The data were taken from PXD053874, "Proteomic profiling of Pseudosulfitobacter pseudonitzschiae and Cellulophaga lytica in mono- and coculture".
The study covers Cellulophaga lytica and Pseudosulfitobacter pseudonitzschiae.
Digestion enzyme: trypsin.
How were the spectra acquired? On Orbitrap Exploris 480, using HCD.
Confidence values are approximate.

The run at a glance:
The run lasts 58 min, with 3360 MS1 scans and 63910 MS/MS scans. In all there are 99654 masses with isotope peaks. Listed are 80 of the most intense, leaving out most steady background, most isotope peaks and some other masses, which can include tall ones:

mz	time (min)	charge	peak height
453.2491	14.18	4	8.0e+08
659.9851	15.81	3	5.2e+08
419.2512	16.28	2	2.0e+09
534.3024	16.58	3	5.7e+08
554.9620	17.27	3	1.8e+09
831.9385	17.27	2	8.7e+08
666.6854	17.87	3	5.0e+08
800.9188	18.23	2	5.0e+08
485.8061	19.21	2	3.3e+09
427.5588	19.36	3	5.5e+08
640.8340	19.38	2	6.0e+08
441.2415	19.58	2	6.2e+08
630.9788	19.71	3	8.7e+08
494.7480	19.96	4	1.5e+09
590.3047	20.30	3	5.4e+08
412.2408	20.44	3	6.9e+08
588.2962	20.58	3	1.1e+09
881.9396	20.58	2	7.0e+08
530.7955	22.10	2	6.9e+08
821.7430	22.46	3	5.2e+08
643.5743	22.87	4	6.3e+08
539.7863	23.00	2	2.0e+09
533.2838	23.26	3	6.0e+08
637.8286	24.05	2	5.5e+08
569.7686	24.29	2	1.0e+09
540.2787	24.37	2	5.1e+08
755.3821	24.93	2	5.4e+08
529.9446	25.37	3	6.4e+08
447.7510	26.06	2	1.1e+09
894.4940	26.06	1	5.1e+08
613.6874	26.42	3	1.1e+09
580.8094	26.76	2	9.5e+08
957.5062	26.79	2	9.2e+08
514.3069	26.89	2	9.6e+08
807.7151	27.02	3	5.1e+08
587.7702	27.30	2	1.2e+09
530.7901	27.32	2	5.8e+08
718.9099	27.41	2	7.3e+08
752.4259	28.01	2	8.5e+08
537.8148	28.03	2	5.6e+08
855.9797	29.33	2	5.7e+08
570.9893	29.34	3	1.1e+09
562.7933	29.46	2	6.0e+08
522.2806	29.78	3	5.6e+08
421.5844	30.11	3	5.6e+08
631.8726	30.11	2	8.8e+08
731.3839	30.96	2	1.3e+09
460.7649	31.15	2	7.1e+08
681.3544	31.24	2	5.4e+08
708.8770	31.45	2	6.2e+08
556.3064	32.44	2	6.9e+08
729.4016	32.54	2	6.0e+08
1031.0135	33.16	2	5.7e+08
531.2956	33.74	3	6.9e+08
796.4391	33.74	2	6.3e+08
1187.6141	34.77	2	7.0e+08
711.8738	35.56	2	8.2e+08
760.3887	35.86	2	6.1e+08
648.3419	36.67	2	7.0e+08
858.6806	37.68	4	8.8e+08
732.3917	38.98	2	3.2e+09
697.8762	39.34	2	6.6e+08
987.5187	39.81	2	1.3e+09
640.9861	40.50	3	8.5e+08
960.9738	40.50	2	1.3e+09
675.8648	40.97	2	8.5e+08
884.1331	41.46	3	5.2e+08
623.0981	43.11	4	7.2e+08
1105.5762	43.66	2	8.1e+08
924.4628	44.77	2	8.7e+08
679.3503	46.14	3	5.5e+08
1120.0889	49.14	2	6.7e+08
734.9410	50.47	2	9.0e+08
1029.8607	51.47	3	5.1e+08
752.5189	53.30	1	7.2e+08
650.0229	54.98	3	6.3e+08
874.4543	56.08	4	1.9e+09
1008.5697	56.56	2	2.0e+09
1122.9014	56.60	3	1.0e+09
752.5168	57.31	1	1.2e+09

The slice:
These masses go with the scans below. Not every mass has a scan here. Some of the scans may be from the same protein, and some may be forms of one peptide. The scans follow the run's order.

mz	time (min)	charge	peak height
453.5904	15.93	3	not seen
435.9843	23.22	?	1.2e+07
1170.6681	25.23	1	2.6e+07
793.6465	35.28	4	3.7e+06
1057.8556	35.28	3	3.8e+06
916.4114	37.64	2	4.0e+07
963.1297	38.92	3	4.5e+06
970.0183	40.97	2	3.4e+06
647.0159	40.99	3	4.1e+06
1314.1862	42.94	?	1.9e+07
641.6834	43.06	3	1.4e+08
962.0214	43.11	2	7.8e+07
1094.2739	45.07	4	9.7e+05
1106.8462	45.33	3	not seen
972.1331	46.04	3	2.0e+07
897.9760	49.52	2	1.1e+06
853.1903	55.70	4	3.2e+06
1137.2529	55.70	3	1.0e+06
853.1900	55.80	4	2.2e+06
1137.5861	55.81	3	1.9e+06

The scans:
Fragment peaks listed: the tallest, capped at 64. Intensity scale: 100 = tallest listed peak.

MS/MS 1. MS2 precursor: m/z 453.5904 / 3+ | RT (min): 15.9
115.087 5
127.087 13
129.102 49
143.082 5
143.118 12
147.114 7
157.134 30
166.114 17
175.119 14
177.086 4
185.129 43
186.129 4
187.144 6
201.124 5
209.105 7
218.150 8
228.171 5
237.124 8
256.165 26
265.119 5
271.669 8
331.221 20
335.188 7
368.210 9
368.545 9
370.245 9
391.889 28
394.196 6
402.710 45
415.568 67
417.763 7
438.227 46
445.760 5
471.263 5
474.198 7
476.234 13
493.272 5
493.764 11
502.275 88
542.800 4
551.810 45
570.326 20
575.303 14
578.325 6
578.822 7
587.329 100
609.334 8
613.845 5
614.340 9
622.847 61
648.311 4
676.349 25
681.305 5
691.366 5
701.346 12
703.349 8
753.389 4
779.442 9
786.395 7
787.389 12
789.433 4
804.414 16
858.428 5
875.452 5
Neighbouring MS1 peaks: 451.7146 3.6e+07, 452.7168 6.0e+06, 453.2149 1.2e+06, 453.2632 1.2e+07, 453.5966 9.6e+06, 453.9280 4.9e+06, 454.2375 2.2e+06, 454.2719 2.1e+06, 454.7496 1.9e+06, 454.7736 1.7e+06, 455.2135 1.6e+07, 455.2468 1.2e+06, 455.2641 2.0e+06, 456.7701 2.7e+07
Possible peptides:
1. VGKEGVITVEEAK	90%
Protein: Chaperonin GroEL (groEL, F0RCC5)
Annotated peaks:
- 129.102: a2
- 147.114: y1
- 201.124: y2-NH3
- 218.150: y2
- 471.263: b5
- 476.234: y4
- 570.326: b6
- 575.303: y5
- 676.349: y6
- 789.433: y7

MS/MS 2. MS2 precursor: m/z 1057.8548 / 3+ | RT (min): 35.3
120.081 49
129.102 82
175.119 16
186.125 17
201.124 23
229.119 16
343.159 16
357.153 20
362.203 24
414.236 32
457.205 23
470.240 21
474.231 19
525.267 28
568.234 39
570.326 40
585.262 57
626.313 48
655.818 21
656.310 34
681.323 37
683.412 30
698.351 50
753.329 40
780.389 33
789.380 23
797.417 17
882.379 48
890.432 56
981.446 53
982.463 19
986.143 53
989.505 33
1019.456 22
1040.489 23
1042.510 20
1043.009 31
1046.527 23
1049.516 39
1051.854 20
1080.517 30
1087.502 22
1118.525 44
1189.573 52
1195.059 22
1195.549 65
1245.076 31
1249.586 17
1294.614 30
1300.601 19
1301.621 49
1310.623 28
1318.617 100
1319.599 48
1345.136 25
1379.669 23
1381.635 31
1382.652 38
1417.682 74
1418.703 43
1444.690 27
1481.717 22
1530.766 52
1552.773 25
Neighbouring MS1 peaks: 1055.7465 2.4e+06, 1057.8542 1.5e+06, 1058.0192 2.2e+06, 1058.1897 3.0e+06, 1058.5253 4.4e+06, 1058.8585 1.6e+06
Possible peptides:
1. VGKEGVITVEEAKGTDTYVDVVEGMQFDR	90%
Protein: Chaperonin GroEL (groEL, F0RCC5)
Annotated peaks:
- 120.081: imm F
- 129.102: a2
- 175.119: y1
- 414.236: b4
- 570.326: b6
- 683.412: b7
- 753.329: y6
- 882.379: y7
- 981.446: y8
- 1046.527: b20^2+
- 1051.854: parent-H2O^3+
- 1080.517: y9
- 1195.549: y10
- 1245.076: y22^2+
- 1294.614: y11
- 1301.621: y23^2+
- 1379.669: y25^2+
Probably mixed in: DINNQLVEAEVTYTYTKN, charge 2, m/z 1058.02; its peaks: b2 229.119, b3 343.159, y3 362.203, b4 457.205, y4 525.267, b5 585.262, y5 626.313, b6 698.351, y6 789.380, b7 797.417, y7 890.432, y10 1189.573, y11 1318.617, y12 1417.682, y13 1530.766

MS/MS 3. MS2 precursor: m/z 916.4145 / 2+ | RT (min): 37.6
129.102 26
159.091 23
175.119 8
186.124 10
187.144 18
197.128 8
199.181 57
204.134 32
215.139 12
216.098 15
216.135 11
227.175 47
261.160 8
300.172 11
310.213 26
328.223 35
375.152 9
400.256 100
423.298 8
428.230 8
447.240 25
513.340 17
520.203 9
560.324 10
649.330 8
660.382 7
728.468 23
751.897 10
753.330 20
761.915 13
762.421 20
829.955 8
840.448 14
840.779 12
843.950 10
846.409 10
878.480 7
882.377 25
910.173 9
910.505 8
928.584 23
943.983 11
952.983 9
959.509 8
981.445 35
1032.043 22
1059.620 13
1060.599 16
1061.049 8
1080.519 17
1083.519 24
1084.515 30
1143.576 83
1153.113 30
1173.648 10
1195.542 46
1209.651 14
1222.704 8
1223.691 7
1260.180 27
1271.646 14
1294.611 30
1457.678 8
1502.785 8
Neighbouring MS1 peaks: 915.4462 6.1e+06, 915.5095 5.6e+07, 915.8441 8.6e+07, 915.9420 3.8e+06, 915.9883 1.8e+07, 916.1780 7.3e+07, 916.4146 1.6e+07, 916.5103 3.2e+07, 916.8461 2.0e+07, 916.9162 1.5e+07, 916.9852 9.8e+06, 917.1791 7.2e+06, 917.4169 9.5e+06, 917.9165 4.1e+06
Relative to scan 2, this peptide measures about 1339.73 Da lighter. The peaks in common include scan 2's y1, y6, y7, y8, y9, y10 and y11.
Possible peptides:
1. GTDTYVDVVEGMQFDR	99%
Protein: Chaperonin GroEL (groEL, F0RCC5)
Annotated peaks:
- 175.119: y1
- 375.152: b4
- 520.203: b5-H2O
- 753.330: y6
- 882.377: y7
- 981.445: y8
- 1080.519: y9
- 1195.542: y10
- 1294.611: y11
- 1457.678: y12
Probably mixed in: ILTLGGKPLHTFEDYMSISKLPVGK, charge 3, m/z 915.51; its peaks: y2 204.134, b2 227.175, b3 328.223, y4 400.256, y5 513.340, y7 728.468, y9 928.584, y10 1059.620

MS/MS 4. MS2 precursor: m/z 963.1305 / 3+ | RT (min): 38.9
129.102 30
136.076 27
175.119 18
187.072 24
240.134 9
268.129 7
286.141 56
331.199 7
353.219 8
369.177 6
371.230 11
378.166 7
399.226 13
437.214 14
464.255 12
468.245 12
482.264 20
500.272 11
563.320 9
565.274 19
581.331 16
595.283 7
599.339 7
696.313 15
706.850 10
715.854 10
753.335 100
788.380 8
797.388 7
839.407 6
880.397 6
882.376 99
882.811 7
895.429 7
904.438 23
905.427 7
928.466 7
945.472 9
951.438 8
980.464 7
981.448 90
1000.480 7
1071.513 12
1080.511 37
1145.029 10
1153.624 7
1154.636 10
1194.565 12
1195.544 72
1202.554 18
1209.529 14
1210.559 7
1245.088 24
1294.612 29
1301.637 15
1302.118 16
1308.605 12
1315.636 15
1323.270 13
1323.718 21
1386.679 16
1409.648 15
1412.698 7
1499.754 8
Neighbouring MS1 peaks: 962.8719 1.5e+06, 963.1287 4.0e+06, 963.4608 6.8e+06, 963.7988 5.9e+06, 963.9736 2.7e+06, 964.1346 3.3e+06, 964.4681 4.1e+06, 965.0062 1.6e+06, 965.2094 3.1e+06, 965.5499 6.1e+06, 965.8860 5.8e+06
Compared with scan 2, this peptide measures about 284.17 Da lighter. Recurring here: scan 2's y6, y7, y8, y9, y10, y11, y22^2+ and y23^2+. Moved by the same mass, divided by the ion's charge: scan 2's b20^2+ to 904.438 (b17^2+ here).
Possible peptides:
1. EGVITVEEAKGTDTYVDVVEGMQFDR	99%
Protein: Chaperonin GroEL (groEL, F0RCC5)
Annotated peaks:
- 136.076: imm Y
- 175.119: y1
- 187.072: b2
- 268.129: b3-H2O
- 286.141: b3
- 371.230: a4
- 378.166: internal-YVD
- 399.226: b4
- 437.214: y3
- 482.264: b5-H2O
- 500.272: b5
- 565.274: y4
- 581.331: b6-H2O
- 599.339: b6
- 696.313: y5
- 706.850: b14-H2O^2+
- 715.854: b14^2+
- 753.335: y6
- 788.380: b15-H2O^2+
- 797.388: b15^2+
- 839.407: b8-H2O
- 882.376: y7
- 895.429: b17-H2O^2+
- 904.438: b17^2+
- 928.466: b9
- 980.464: y17^2+
- 981.448: y8
- 1080.511: y9
- 1145.029: y20^2+
- 1194.565: y21^2+
- 1195.544: y10
- 1245.088: y22^2+
- 1294.612: y11
- 1301.637: y23^2+
- 1412.698: b14-H2O

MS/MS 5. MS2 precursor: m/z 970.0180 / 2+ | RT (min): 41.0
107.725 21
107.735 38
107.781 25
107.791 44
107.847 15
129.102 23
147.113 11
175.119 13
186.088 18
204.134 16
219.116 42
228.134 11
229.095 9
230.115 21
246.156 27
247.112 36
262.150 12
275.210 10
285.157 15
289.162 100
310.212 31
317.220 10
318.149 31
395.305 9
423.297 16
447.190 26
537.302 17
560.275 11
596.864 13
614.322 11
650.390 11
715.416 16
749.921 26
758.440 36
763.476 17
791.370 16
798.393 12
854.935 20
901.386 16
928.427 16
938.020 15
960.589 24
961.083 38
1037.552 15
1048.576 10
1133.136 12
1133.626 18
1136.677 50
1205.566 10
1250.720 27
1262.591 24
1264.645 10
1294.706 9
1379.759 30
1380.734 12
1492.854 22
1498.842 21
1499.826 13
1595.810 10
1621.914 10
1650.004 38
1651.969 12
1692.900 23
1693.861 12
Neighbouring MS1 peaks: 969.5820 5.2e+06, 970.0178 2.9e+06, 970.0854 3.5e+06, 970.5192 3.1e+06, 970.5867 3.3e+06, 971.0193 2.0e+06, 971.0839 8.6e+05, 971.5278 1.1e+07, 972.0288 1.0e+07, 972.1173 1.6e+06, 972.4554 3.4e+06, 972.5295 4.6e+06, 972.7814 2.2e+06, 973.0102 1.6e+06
Possible peptides:
1. M[Oxidation]VAELENPYILLFDKK	99%
Protein: Chaperonin GroEL (groEL, F0RCC5)
Annotated peaks:
- 129.102: y1-H2O
- 147.113: y1
- 219.116: a2
- 247.112: b2
- 275.210: y2
- 318.149: b3
- 447.190: b4
- 537.302: y4
- 560.275: b5
- 650.390: y5
- 763.476: y6
- 938.020: parent-CH4SO^2+
- 1136.677: y9
- 1250.720: y10
- 1379.759: y11
- 1492.854: y12
- 1621.914: y13
- 1692.900: y14

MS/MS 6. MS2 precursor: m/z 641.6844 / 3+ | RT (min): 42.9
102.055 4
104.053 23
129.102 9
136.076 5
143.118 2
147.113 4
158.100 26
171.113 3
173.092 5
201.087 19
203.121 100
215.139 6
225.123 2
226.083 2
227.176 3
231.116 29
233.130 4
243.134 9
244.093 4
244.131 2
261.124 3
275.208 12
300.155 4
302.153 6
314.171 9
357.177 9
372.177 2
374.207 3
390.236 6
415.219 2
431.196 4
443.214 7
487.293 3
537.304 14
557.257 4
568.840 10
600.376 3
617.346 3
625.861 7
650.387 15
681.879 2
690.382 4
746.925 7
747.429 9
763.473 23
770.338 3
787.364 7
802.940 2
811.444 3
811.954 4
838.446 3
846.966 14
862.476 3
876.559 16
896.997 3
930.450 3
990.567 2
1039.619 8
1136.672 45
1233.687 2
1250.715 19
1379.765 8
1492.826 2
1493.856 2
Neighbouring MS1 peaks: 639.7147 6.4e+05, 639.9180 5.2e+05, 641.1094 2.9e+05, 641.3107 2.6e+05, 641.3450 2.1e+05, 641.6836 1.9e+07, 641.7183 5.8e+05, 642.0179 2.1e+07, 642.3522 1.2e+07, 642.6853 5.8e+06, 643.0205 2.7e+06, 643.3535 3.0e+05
Against scan 5, the neutral mass is about 15.99 Da lighter. Recurring here: that scan's y1, y2, y4, y5, y6, y9, y10 and y11. Moved by the same mass: scan 5's b2 to 231.116, b3 to 302.153, b4 to 431.196.
Possible peptides:
1. MVAELENPYILLFDKK	99%
Protein: Chaperonin GroEL (groEL, F0RCC5)
Annotated peaks:
- 102.055: imm E
- 104.053: imm M
- 129.102: y1-H2O
- 136.076: imm Y
- 143.118: internal-VA-CO
- 147.113: y1
- 171.113: internal-VA
- 173.092: internal-AE-CO
- 201.087: internal-AE
- 203.121: a2
- 215.139: internal-EL-CO
- 225.123: internal-EL-H2O
- 226.083: internal-EN-H2O
- 227.176: internal-IL
- 231.116: b2
- 233.130: internal-PY-CO
- 243.134: internal-EL
- 244.093: internal-EN
- 244.131: internal-DK
- 261.124: internal-PY
- 275.208: y2
- 300.155: internal-VAE
- 302.153: b3
- 314.171: internal-AEL
- 357.177: internal-LEN
- 372.177: internal-ELE
- 374.207: internal-PYI
- 390.236: y3
- 431.196: b4
- 443.214: internal-AELE
- 487.293: internal-PYIL
- 537.304: y4
- 568.840: y9^2+
- 600.376: internal-PYILL
- 617.346: y10-NH3^2+
- 625.861: y10^2+
- 650.387: y5
- 690.382: y11^2+
- 746.925: y12^2+
- 747.429: y12^2+ M+1
- 763.473: y6
- 770.338: b7-NH3
- 787.364: b7
- 802.940: y13-NH3^2+
- 811.444: y13^2+
- 838.446: y14-NH3^2+
- 846.966: y14^2+
- 876.559: y7
- 1039.619: y8
- 1136.672: y9
- 1233.687: y10-NH3
- 1250.715: y10
- 1379.765: y11

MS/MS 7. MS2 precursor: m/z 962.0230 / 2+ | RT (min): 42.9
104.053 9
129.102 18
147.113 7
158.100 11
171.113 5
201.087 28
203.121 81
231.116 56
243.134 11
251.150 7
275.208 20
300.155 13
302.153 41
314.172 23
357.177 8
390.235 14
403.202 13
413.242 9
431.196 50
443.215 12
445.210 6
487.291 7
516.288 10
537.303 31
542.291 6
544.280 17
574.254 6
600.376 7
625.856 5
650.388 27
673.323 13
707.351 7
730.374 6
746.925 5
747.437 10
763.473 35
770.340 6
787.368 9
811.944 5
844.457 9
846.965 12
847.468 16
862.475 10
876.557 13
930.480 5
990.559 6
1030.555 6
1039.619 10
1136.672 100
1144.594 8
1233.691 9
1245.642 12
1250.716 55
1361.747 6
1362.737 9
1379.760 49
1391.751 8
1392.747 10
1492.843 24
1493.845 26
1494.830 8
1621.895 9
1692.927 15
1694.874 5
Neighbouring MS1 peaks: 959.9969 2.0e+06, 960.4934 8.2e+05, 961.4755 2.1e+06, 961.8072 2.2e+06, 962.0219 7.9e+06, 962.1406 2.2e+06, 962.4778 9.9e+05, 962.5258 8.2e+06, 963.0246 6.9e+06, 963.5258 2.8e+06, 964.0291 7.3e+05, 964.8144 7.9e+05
Same neutral mass as scan 6, at another charge and at about the same time. The peaks in common include scan 6's y7, y8, y9, y10, y10^2+, y11, y12^2+ and y14^2+.
Possible peptides:
1. MVAELENPYILLFDKK	99%
Protein: Chaperonin GroEL (groEL, F0RCC5)
Annotated peaks:
- 104.053: imm M
- 129.102: y1-H2O
- 147.113: y1
- 171.113: internal-VA
- 201.087: internal-AE
- 203.121: a2
- 231.116: b2
- 243.134: internal-EL
- 275.208: y2
- 300.155: internal-VAE
- 302.153: b3
- 314.172: internal-AEL
- 357.177: internal-LEN
- 390.235: y3
- 403.202: a4
- 413.242: internal-VAEL
- 431.196: b4
- 443.215: internal-AELE
- 487.291: internal-PYIL
- 516.288: a5
- 537.303: y4
- 544.280: b5
- 600.376: internal-PYILL
- 625.856: y10^2+
- 650.388: y5
- 673.323: b6
- 746.925: y12^2+
- 763.473: y6
- 770.340: b7-NH3
- 787.368: b7
- 846.965: y14^2+
- 847.468: y14^2+ M+1
- 876.557: y7
- 1039.619: y8
- 1136.672: y9
- 1233.691: y10-NH3
- 1250.716: y10
- 1361.747: y11-H2O
- 1362.737: y11-NH3
- 1379.760: y11
- 1492.843: y12
- 1493.845: y12 M+1
- 1621.895: y13
- 1692.927: y14

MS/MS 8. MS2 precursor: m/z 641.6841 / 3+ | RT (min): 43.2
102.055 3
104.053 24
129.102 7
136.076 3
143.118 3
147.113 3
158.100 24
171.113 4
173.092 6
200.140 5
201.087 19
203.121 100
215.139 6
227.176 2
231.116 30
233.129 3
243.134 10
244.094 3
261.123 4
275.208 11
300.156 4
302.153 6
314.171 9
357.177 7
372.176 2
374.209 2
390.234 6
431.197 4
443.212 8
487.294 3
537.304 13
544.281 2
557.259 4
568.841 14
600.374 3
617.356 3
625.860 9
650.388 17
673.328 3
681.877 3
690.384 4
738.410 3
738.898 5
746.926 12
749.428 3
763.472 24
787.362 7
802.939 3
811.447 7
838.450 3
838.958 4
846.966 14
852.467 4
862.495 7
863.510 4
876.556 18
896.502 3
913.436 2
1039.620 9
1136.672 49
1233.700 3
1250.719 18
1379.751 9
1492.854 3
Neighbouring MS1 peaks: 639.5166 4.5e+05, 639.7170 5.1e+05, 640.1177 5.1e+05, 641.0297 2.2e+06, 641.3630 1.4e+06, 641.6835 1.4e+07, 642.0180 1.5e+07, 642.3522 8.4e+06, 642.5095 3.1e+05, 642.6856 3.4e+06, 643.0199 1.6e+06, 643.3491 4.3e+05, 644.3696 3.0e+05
Same precursor as scan 6 and at about the same time. Recurring here: that scan's y9^2+, y10, y10^2+, y11, y11^2+, y12^2+, y13^2+ and y14^2+.
Possible peptides:
1. MVAELENPYILLFDKK	99%
Protein: Chaperonin GroEL (groEL, F0RCC5)
Annotated peaks:
- 102.055: imm E
- 104.053: imm M
- 129.102: y1-H2O
- 136.076: imm Y
- 143.118: internal-VA-CO
- 147.113: y1
- 171.113: internal-VA
- 173.092: internal-AE-CO
- 201.087: internal-AE
- 203.121: a2
- 215.139: internal-EL-CO
- 227.176: internal-IL
- 231.116: b2
- 233.129: internal-PY-CO
- 243.134: internal-EL
- 244.094: internal-EN
- 261.123: internal-PY
- 275.208: y2
- 300.156: internal-VAE
- 302.153: b3
- 314.171: internal-AEL
- 357.177: internal-LEN
- 372.176: internal-ELE
- 374.209: internal-PYI
- 390.234: y3
- 431.197: b4
- 443.212: internal-AELE
- 487.294: internal-PYIL
- 537.304: y4
- 544.281: b5
- 568.841: y9^2+
- 600.374: internal-PYILL
- 625.860: y10^2+
- 650.388: y5
- 673.328: b6
- 681.877: y11-NH3^2+
- 690.384: y11^2+
- 738.410: y12-NH3^2+
- 746.926: y12^2+
- 763.472: y6
- 787.362: b7
- 802.939: y13-NH3^2+
- 811.447: y13^2+
- 838.450: y14-NH3^2+
- 838.958: y14-NH3^2+ M+1
- 846.966: y14^2+
- 876.556: y7
- 896.502: y15^2+
- 1039.620: y8
- 1136.672: y9
- 1233.700: y10-NH3
- 1250.719: y10
- 1379.751: y11
- 1492.854: y12

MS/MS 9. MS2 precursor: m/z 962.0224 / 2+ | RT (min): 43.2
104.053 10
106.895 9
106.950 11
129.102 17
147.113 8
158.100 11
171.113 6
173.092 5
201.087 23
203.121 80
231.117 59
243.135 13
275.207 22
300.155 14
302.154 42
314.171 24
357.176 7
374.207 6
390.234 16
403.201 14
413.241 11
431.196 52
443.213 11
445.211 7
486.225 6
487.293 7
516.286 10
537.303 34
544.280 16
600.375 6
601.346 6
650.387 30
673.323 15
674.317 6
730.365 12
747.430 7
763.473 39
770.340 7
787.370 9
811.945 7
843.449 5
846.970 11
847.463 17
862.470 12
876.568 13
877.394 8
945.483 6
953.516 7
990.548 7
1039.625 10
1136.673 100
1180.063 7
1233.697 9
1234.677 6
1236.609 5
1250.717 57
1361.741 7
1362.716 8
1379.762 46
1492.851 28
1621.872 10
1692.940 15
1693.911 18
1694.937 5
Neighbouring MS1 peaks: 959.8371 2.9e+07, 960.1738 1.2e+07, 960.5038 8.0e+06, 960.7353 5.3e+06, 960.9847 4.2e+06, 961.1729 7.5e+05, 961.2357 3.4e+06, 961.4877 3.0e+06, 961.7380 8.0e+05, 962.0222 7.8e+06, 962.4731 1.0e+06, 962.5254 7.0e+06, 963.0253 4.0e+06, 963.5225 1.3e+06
Same neutral mass as scan 8, at another charge and at about the same time. Recurring here: scan 8's y6, y7, y8, y9, y10, y11, y12 and y14^2+.
Possible peptides:
1. MVAELENPYILLFDKK	99%
Protein: Chaperonin GroEL (groEL, F0RCC5)
Annotated peaks:
- 104.053: imm M
- 129.102: y1-H2O
- 147.113: y1
- 171.113: internal-VA
- 173.092: internal-AE-CO
- 201.087: internal-AE
- 203.121: a2
- 231.117: b2
- 243.135: internal-EL
- 275.207: y2
- 300.155: internal-VAE
- 302.154: b3
- 314.171: internal-AEL
- 357.176: internal-LEN
- 374.207: internal-PYI
- 390.234: y3
- 403.201: a4
- 413.241: internal-VAEL
- 431.196: b4
- 443.213: internal-AELE
- 487.293: internal-PYIL
- 516.286: a5
- 537.303: y4
- 544.280: b5
- 600.375: internal-PYILL
- 650.387: y5
- 673.323: b6
- 763.473: y6
- 770.340: b7-NH3
- 787.370: b7
- 846.970: y14^2+
- 876.568: y7
- 953.516: parent-NH3^2+
- 1039.625: y8
- 1136.673: y9
- 1233.697: y10-NH3
- 1250.717: y10
- 1361.741: y11-H2O
- 1362.716: y11-NH3
- 1379.762: y11
- 1492.851: y12
- 1621.872: y13
- 1692.940: y14

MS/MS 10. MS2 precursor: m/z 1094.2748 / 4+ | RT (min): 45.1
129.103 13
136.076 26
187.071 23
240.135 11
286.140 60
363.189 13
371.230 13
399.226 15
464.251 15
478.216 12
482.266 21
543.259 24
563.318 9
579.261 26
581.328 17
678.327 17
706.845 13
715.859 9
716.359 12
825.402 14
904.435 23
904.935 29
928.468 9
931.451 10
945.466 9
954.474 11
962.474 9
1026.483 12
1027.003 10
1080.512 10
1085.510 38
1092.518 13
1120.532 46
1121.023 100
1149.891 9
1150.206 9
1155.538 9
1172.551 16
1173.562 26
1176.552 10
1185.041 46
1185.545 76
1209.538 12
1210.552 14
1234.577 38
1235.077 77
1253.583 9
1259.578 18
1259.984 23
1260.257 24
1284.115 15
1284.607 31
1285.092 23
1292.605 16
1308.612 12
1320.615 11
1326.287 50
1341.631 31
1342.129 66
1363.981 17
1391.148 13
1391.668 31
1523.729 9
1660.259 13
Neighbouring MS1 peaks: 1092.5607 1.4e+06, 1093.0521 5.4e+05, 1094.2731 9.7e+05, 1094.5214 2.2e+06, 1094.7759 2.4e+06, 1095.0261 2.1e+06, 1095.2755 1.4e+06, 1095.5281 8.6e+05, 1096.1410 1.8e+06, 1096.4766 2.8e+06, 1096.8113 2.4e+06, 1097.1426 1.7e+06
Compared with scan 4, this peptide measures about 1486.70 Da heavier. The peaks in common include scan 4's b2, b3, b4, b9, b14^2+ and b17^2+.
Possible peptides:
1. EGVITVEEAKGTDTYVDVVEGMQFDRGYLSPYFVTDSEK	99%
Protein: Chaperonin GroEL (groEL, F0RCC5)
Annotated peaks:
- 129.103: y1-H2O
- 136.076: imm Y
- 187.071: b2
- 286.140: b3
- 363.189: y3
- 371.230: a4
- 399.226: b4
- 478.216: y4
- 482.266: b5-H2O
- 543.259: y9^2+
- 579.261: y5
- 581.328: b6-H2O
- 678.327: y6
- 706.845: b14-H2O^2+
- 715.859: b14^2+
- 716.359: b14^2+ M+1
- 825.402: y7
- 904.435: b17^2+
- 904.935: b17^2+ M+1
- 928.468: b9
- 945.466: b18-NH3^2+
- 962.474: y16^2+
- 1026.483: y17^2+
- 1085.510: y9
- 1120.532: y19^2+
- 1155.538: y10-NH3
- 1172.551: y10
- 1185.041: y20^2+
- 1185.545: y20^2+ M+1
- 1234.577: y21^2+
- 1235.077: y21^2+ M+1
- 1284.115: y22^2+
- 1284.607: y22^2+ M+1
- 1341.631: y23^2+
- 1342.129: y23^2+ M+1
- 1391.148: y24^2+

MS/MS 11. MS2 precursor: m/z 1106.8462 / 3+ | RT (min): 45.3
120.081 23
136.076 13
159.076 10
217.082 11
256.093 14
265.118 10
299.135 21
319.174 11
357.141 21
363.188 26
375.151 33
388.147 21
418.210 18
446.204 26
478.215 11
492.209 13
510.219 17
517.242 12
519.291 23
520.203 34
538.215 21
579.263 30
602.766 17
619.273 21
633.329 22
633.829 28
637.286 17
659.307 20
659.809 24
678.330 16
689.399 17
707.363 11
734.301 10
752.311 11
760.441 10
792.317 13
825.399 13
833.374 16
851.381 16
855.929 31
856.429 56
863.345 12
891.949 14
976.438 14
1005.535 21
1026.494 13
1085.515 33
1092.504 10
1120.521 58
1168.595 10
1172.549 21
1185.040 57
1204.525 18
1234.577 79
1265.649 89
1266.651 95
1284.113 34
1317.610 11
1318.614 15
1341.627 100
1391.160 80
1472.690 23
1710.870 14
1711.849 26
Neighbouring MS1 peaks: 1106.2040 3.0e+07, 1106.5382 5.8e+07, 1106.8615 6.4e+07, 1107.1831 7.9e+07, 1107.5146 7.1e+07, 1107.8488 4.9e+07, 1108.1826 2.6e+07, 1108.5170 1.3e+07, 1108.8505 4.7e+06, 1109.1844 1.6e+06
Against scan 10, the neutral mass is about 1055.55 Da lighter. The peaks in common include scan 10's y10, y17^2+, y19^2+, y20^2+, y21^2+, y22^2+, y23^2+ and y24^2+.
Possible peptides:
1. GTDTYVDVVEGMQFDRGYLSPYFVTDSEK	99%
Protein: Chaperonin GroEL (groEL, F0RCC5)
Annotated peaks:
- 120.081: imm F
- 136.076: imm Y
- 159.076: b2
- 217.082: internal-TD
- 256.093: b3-H2O
- 265.118: internal-TY
- 357.141: b4-H2O
- 363.188: y3
- 375.151: b4
- 478.215: y4
- 510.219: a5
- 520.203: b5-H2O
- 538.215: b5
- 579.263: y5
- 619.273: b6-H2O
- 637.286: b6
- 678.330: y6
- 734.301: b7-H2O
- 752.311: b7
- 825.399: y7
- 833.374: b8-H2O
- 851.381: b8
- 1026.494: y17^2+
- 1085.515: y9
- 1120.521: y19^2+
- 1172.549: y10
- 1185.040: y20^2+
- 1234.577: y21^2+
- 1284.113: y22^2+
- 1341.627: y23^2+
- 1391.160: y24^2+
- 1472.690: y25^2+

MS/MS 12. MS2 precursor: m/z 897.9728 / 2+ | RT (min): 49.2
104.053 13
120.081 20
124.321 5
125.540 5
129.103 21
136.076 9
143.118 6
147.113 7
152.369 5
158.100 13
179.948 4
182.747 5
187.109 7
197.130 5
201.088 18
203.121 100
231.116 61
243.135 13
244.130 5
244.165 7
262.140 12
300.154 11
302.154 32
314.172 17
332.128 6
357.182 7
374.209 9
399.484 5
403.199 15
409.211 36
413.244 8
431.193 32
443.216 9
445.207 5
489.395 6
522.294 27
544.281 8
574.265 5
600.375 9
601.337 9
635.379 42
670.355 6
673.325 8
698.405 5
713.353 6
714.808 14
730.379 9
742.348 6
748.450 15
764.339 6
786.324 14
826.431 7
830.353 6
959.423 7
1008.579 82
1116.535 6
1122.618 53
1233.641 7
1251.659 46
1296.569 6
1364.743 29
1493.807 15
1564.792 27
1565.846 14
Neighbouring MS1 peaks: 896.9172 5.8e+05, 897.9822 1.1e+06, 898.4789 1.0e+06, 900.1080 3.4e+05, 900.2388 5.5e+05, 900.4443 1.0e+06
Relative to scan 9, this peptide measures about 128.10 Da lighter. The peaks in common include that scan's b2, b3, b4, b5, b6 and y1. Shifted by that mass: that scan's y3 to 262.140 (y2 here), y4 to 409.211 (y3 here), y5 to 522.294 (y4 here), y6 to 635.379 (y5 here), y9 to 1008.579 (y8 here).
Possible peptides:
1. MVAELENPYILLFDK	99%
Protein: Chaperonin GroEL (groEL, F0RCC5)
Annotated peaks:
- 104.053: imm M
- 120.081: imm F
- 129.103: y1-H2O
- 136.076: imm Y
- 147.113: y1
- 201.088: internal-AE
- 203.121: a2
- 231.116: b2
- 243.135: internal-EL
- 244.130: y2-H2O
- 262.140: y2
- 300.154: internal-VAE
- 302.154: b3
- 314.172: internal-AEL
- 374.209: internal-PYI
- 403.199: a4
- 409.211: y3
- 431.193: b4
- 443.216: internal-AELE
- 522.294: y4
- 544.281: b5
- 600.375: internal-PYILL
- 635.379: y5
- 673.325: b6
- 1008.579: y8
- 1122.618: y9
- 1251.659: y10
- 1364.743: y11

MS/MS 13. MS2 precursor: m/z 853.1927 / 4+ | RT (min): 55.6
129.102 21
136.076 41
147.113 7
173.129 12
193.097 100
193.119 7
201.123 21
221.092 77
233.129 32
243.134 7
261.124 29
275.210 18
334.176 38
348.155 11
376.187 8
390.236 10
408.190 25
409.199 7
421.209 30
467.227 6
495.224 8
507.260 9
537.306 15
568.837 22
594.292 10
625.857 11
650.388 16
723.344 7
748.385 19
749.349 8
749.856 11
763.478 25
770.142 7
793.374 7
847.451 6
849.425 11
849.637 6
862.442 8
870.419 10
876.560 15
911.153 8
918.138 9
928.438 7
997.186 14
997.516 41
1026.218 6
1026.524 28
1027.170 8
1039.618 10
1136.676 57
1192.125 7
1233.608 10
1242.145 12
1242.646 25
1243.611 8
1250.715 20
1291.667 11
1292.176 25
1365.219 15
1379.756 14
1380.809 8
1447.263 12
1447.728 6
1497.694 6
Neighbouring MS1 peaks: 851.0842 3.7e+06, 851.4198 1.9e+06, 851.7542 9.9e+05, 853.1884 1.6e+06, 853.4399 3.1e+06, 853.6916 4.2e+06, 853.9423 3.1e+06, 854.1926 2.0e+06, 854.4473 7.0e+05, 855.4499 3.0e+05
Relative to scan 7, the neutral mass is about 1486.71 Da heavier. The peaks in common include that scan's y5, y6, y7, y8, y9, y10, y10^2+ and y11.
Possible peptides:
1. GYLSPYFVTDSEKMVAELENPYILLFDKK	99%
Protein: Chaperonin GroEL (groEL, F0RCC5)
Annotated peaks:
- 129.102: y1-H2O
- 136.076: imm Y
- 147.113: y1
- 173.129: internal-LS-CO
- 193.097: a2
- 201.123: internal-LS
- 221.092: b2
- 233.129: internal-PY-CO
- 243.134: internal-EL
- 261.124: internal-PY
- 275.210: y2
- 334.176: b3
- 348.155: internal-SPY
- 376.187: internal-LFD
- 390.236: y3
- 408.190: internal-PYF
- 421.209: b4
- 495.224: internal-SPYF
- 507.260: internal-PYFV
- 537.306: y4
- 568.837: y9^2+
- 625.857: y10^2+
- 650.388: y5
- 763.478: y6
- 876.560: y7
- 997.186: y25^3+
- 997.516: y25^3+ M+1
- 1039.618: y8
- 1136.676: y9
- 1242.145: y21^2+
- 1242.646: y21^2+ M+1
- 1250.715: y10
- 1291.667: y22^2+
- 1292.176: y22^2+ M+1
- 1365.219: y23^2+
- 1379.756: y11

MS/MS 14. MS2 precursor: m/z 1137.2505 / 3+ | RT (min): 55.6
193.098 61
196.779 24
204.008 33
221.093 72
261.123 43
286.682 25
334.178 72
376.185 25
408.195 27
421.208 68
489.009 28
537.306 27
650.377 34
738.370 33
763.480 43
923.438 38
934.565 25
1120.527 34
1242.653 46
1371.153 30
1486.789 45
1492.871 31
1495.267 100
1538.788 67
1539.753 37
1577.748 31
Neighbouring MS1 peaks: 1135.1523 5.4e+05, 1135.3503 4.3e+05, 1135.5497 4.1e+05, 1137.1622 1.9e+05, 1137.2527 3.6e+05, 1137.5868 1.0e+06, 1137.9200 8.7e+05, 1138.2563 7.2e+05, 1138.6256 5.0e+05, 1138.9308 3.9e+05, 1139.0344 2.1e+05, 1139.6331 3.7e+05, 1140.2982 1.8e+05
Same neutral mass as scan 13, at another charge and at about the same time. Recurring here: scan 13's b2, b3, b4, y4, y5 and y6.
Possible peptides:
1. GYLSPYFVTDSEKMVAELENPYILLFDKK	60%
Protein: Chaperonin GroEL (groEL, F0RCC5), if the peptide is right
Annotated peaks:
- 193.098: a2
- 221.093: b2
- 261.123: internal-PY
- 334.178: b3
- 376.185: internal-LFD
- 408.195: internal-PYF
- 421.208: b4
- 537.306: y4
- 650.377: y5
- 763.480: y6
- 1495.267: y25^2+
- 1538.788: y26^2+

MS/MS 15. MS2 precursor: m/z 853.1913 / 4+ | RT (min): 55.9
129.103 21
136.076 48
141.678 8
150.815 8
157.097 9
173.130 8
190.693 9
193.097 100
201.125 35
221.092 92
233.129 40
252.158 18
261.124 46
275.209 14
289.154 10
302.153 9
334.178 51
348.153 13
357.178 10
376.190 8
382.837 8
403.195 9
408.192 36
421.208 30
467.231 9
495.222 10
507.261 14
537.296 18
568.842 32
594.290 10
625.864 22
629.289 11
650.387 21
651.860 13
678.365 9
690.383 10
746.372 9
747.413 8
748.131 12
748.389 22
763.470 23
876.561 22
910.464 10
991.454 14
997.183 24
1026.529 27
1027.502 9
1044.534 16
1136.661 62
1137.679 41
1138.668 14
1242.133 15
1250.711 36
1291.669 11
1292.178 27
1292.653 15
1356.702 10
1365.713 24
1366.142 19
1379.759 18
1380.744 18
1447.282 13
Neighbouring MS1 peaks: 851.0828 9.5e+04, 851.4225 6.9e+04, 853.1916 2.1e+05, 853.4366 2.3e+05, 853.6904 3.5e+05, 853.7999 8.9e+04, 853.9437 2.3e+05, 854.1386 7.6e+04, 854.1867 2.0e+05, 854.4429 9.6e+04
Same precursor as scan 13 and at about the same time. The peaks in common include that scan's y9, y9^2+, y10, y10^2+, y11, y21^2+, y22^2+ and y25^3+.
Possible peptides:
1. GYLSPYFVTDSEKMVAELENPYILLFDKK	99%
Protein: Chaperonin GroEL (groEL, F0RCC5)
Annotated peaks:
- 129.103: y1-H2O
- 136.076: imm Y
- 173.130: internal-LS-CO
- 193.097: a2
- 201.125: internal-LS
- 221.092: b2
- 233.129: internal-PY-CO
- 261.124: internal-PY
- 275.209: y2
- 302.153: internal-MVA
- 334.178: b3
- 348.153: internal-SPY
- 357.178: internal-LEN
- 376.190: internal-LFD
- 403.195: b4-H2O
- 408.192: internal-PYF
- 421.208: b4
- 495.222: internal-SPYF
- 507.261: internal-PYFV
- 537.296: y4
- 568.842: y9^2+
- 625.864: y10^2+
- 650.387: y5
- 690.383: y11^2+
- 763.470: y6
- 876.561: y7
- 910.464: y23^3+
- 997.183: y25^3+
- 1136.661: y9
- 1242.133: y21^2+
- 1250.711: y10
- 1291.669: y22^2+
- 1292.178: y22^2+ M+1
- 1356.702: y23-NH3^2+
- 1379.759: y11

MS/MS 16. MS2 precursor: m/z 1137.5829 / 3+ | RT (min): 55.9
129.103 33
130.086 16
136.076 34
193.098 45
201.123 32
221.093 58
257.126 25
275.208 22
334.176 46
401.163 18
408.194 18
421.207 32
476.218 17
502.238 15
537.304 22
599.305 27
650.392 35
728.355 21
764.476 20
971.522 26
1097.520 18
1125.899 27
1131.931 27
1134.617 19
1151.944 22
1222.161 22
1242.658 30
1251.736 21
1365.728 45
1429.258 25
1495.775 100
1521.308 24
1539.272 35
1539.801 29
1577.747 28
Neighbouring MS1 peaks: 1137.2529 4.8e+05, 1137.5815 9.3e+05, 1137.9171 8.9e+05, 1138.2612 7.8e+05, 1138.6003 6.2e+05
Possible peptides:
1. GYLSPYFVTDSEKMVAELEN[Deamidated]PYILLFDKK	30%
2. GYLSPYFVTDSEKMVAELENPYILLFDKK with an M+1 precursor	20%
A deamidated peptide is hard to tell from a heavier isotope of the unmodified one.
Protein: Chaperonin GroEL (groEL, F0RCC5), if the peptide is right
Annotated peaks (top candidate):
- 129.103: y1-H2O
- 130.086: y1-NH3
- 136.076: imm Y
- 193.098: a2
- 201.123: internal-LS
- 221.093: b2
- 275.208: y2
- 334.176: b3
- 408.194: internal-PYF
- 421.207: b4
- 476.218: internal-SEKM
- 537.304: y4
- 650.392: y5
- 1134.617: y19^2+
- 1365.728: y23^2+
- 1495.775: y25^2+
- 1539.272: y26^2+

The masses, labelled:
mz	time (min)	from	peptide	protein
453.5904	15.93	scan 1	VGKEGVITVEEAK	groEL
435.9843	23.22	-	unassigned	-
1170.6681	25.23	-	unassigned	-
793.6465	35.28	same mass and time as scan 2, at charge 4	VGKEGVITVEEAKGTDTYVDVVEGMQFDR	groEL
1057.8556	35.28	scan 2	VGKEGVITVEEAKGTDTYVDVVEGMQFDR	groEL
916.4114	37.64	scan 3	GTDTYVDVVEGMQFDR	groEL
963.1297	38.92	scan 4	EGVITVEEAKGTDTYVDVVEGMQFDR	groEL
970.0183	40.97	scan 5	M[Oxidation]VAELENPYILLFDKK	groEL
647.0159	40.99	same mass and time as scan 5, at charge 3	M[Oxidation]VAELENPYILLFDKK	groEL
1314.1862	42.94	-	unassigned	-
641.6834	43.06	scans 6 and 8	MVAELENPYILLFDKK	groEL
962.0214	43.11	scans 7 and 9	MVAELENPYILLFDKK	groEL
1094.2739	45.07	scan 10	EGVITVEEAKGTDTYVDVVEGMQFDRGYLSPYFVTDSEK	groEL
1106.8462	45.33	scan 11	GTDTYVDVVEGMQFDRGYLSPYFVTDSEK	groEL
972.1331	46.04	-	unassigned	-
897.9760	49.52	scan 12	MVAELENPYILLFDK	groEL
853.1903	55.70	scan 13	GYLSPYFVTDSEKMVAELENPYILLFDKK	groEL
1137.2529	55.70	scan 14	GYLSPYFVTDSEKMVAELENPYILLFDKK (uncertain)	groEL, if the peptide is right
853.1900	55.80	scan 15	GYLSPYFVTDSEKMVAELENPYILLFDKK	groEL
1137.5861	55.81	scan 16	GYLSPYFVTDSEKMVAELEN[Deamidated]PYILLFDKK (only a guess)	groEL, if the peptide is right

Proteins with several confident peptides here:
- Scans 1, 2, 3, 4, 5, 6, 7, 8, 9, 10, 11, 12, 13 and 15: 9 peptides of Chaperonin GroEL (groEL, F0RCC5). These scans cover residues 169-226 of its 544 residues. Scans 14 and 16 may belong here too.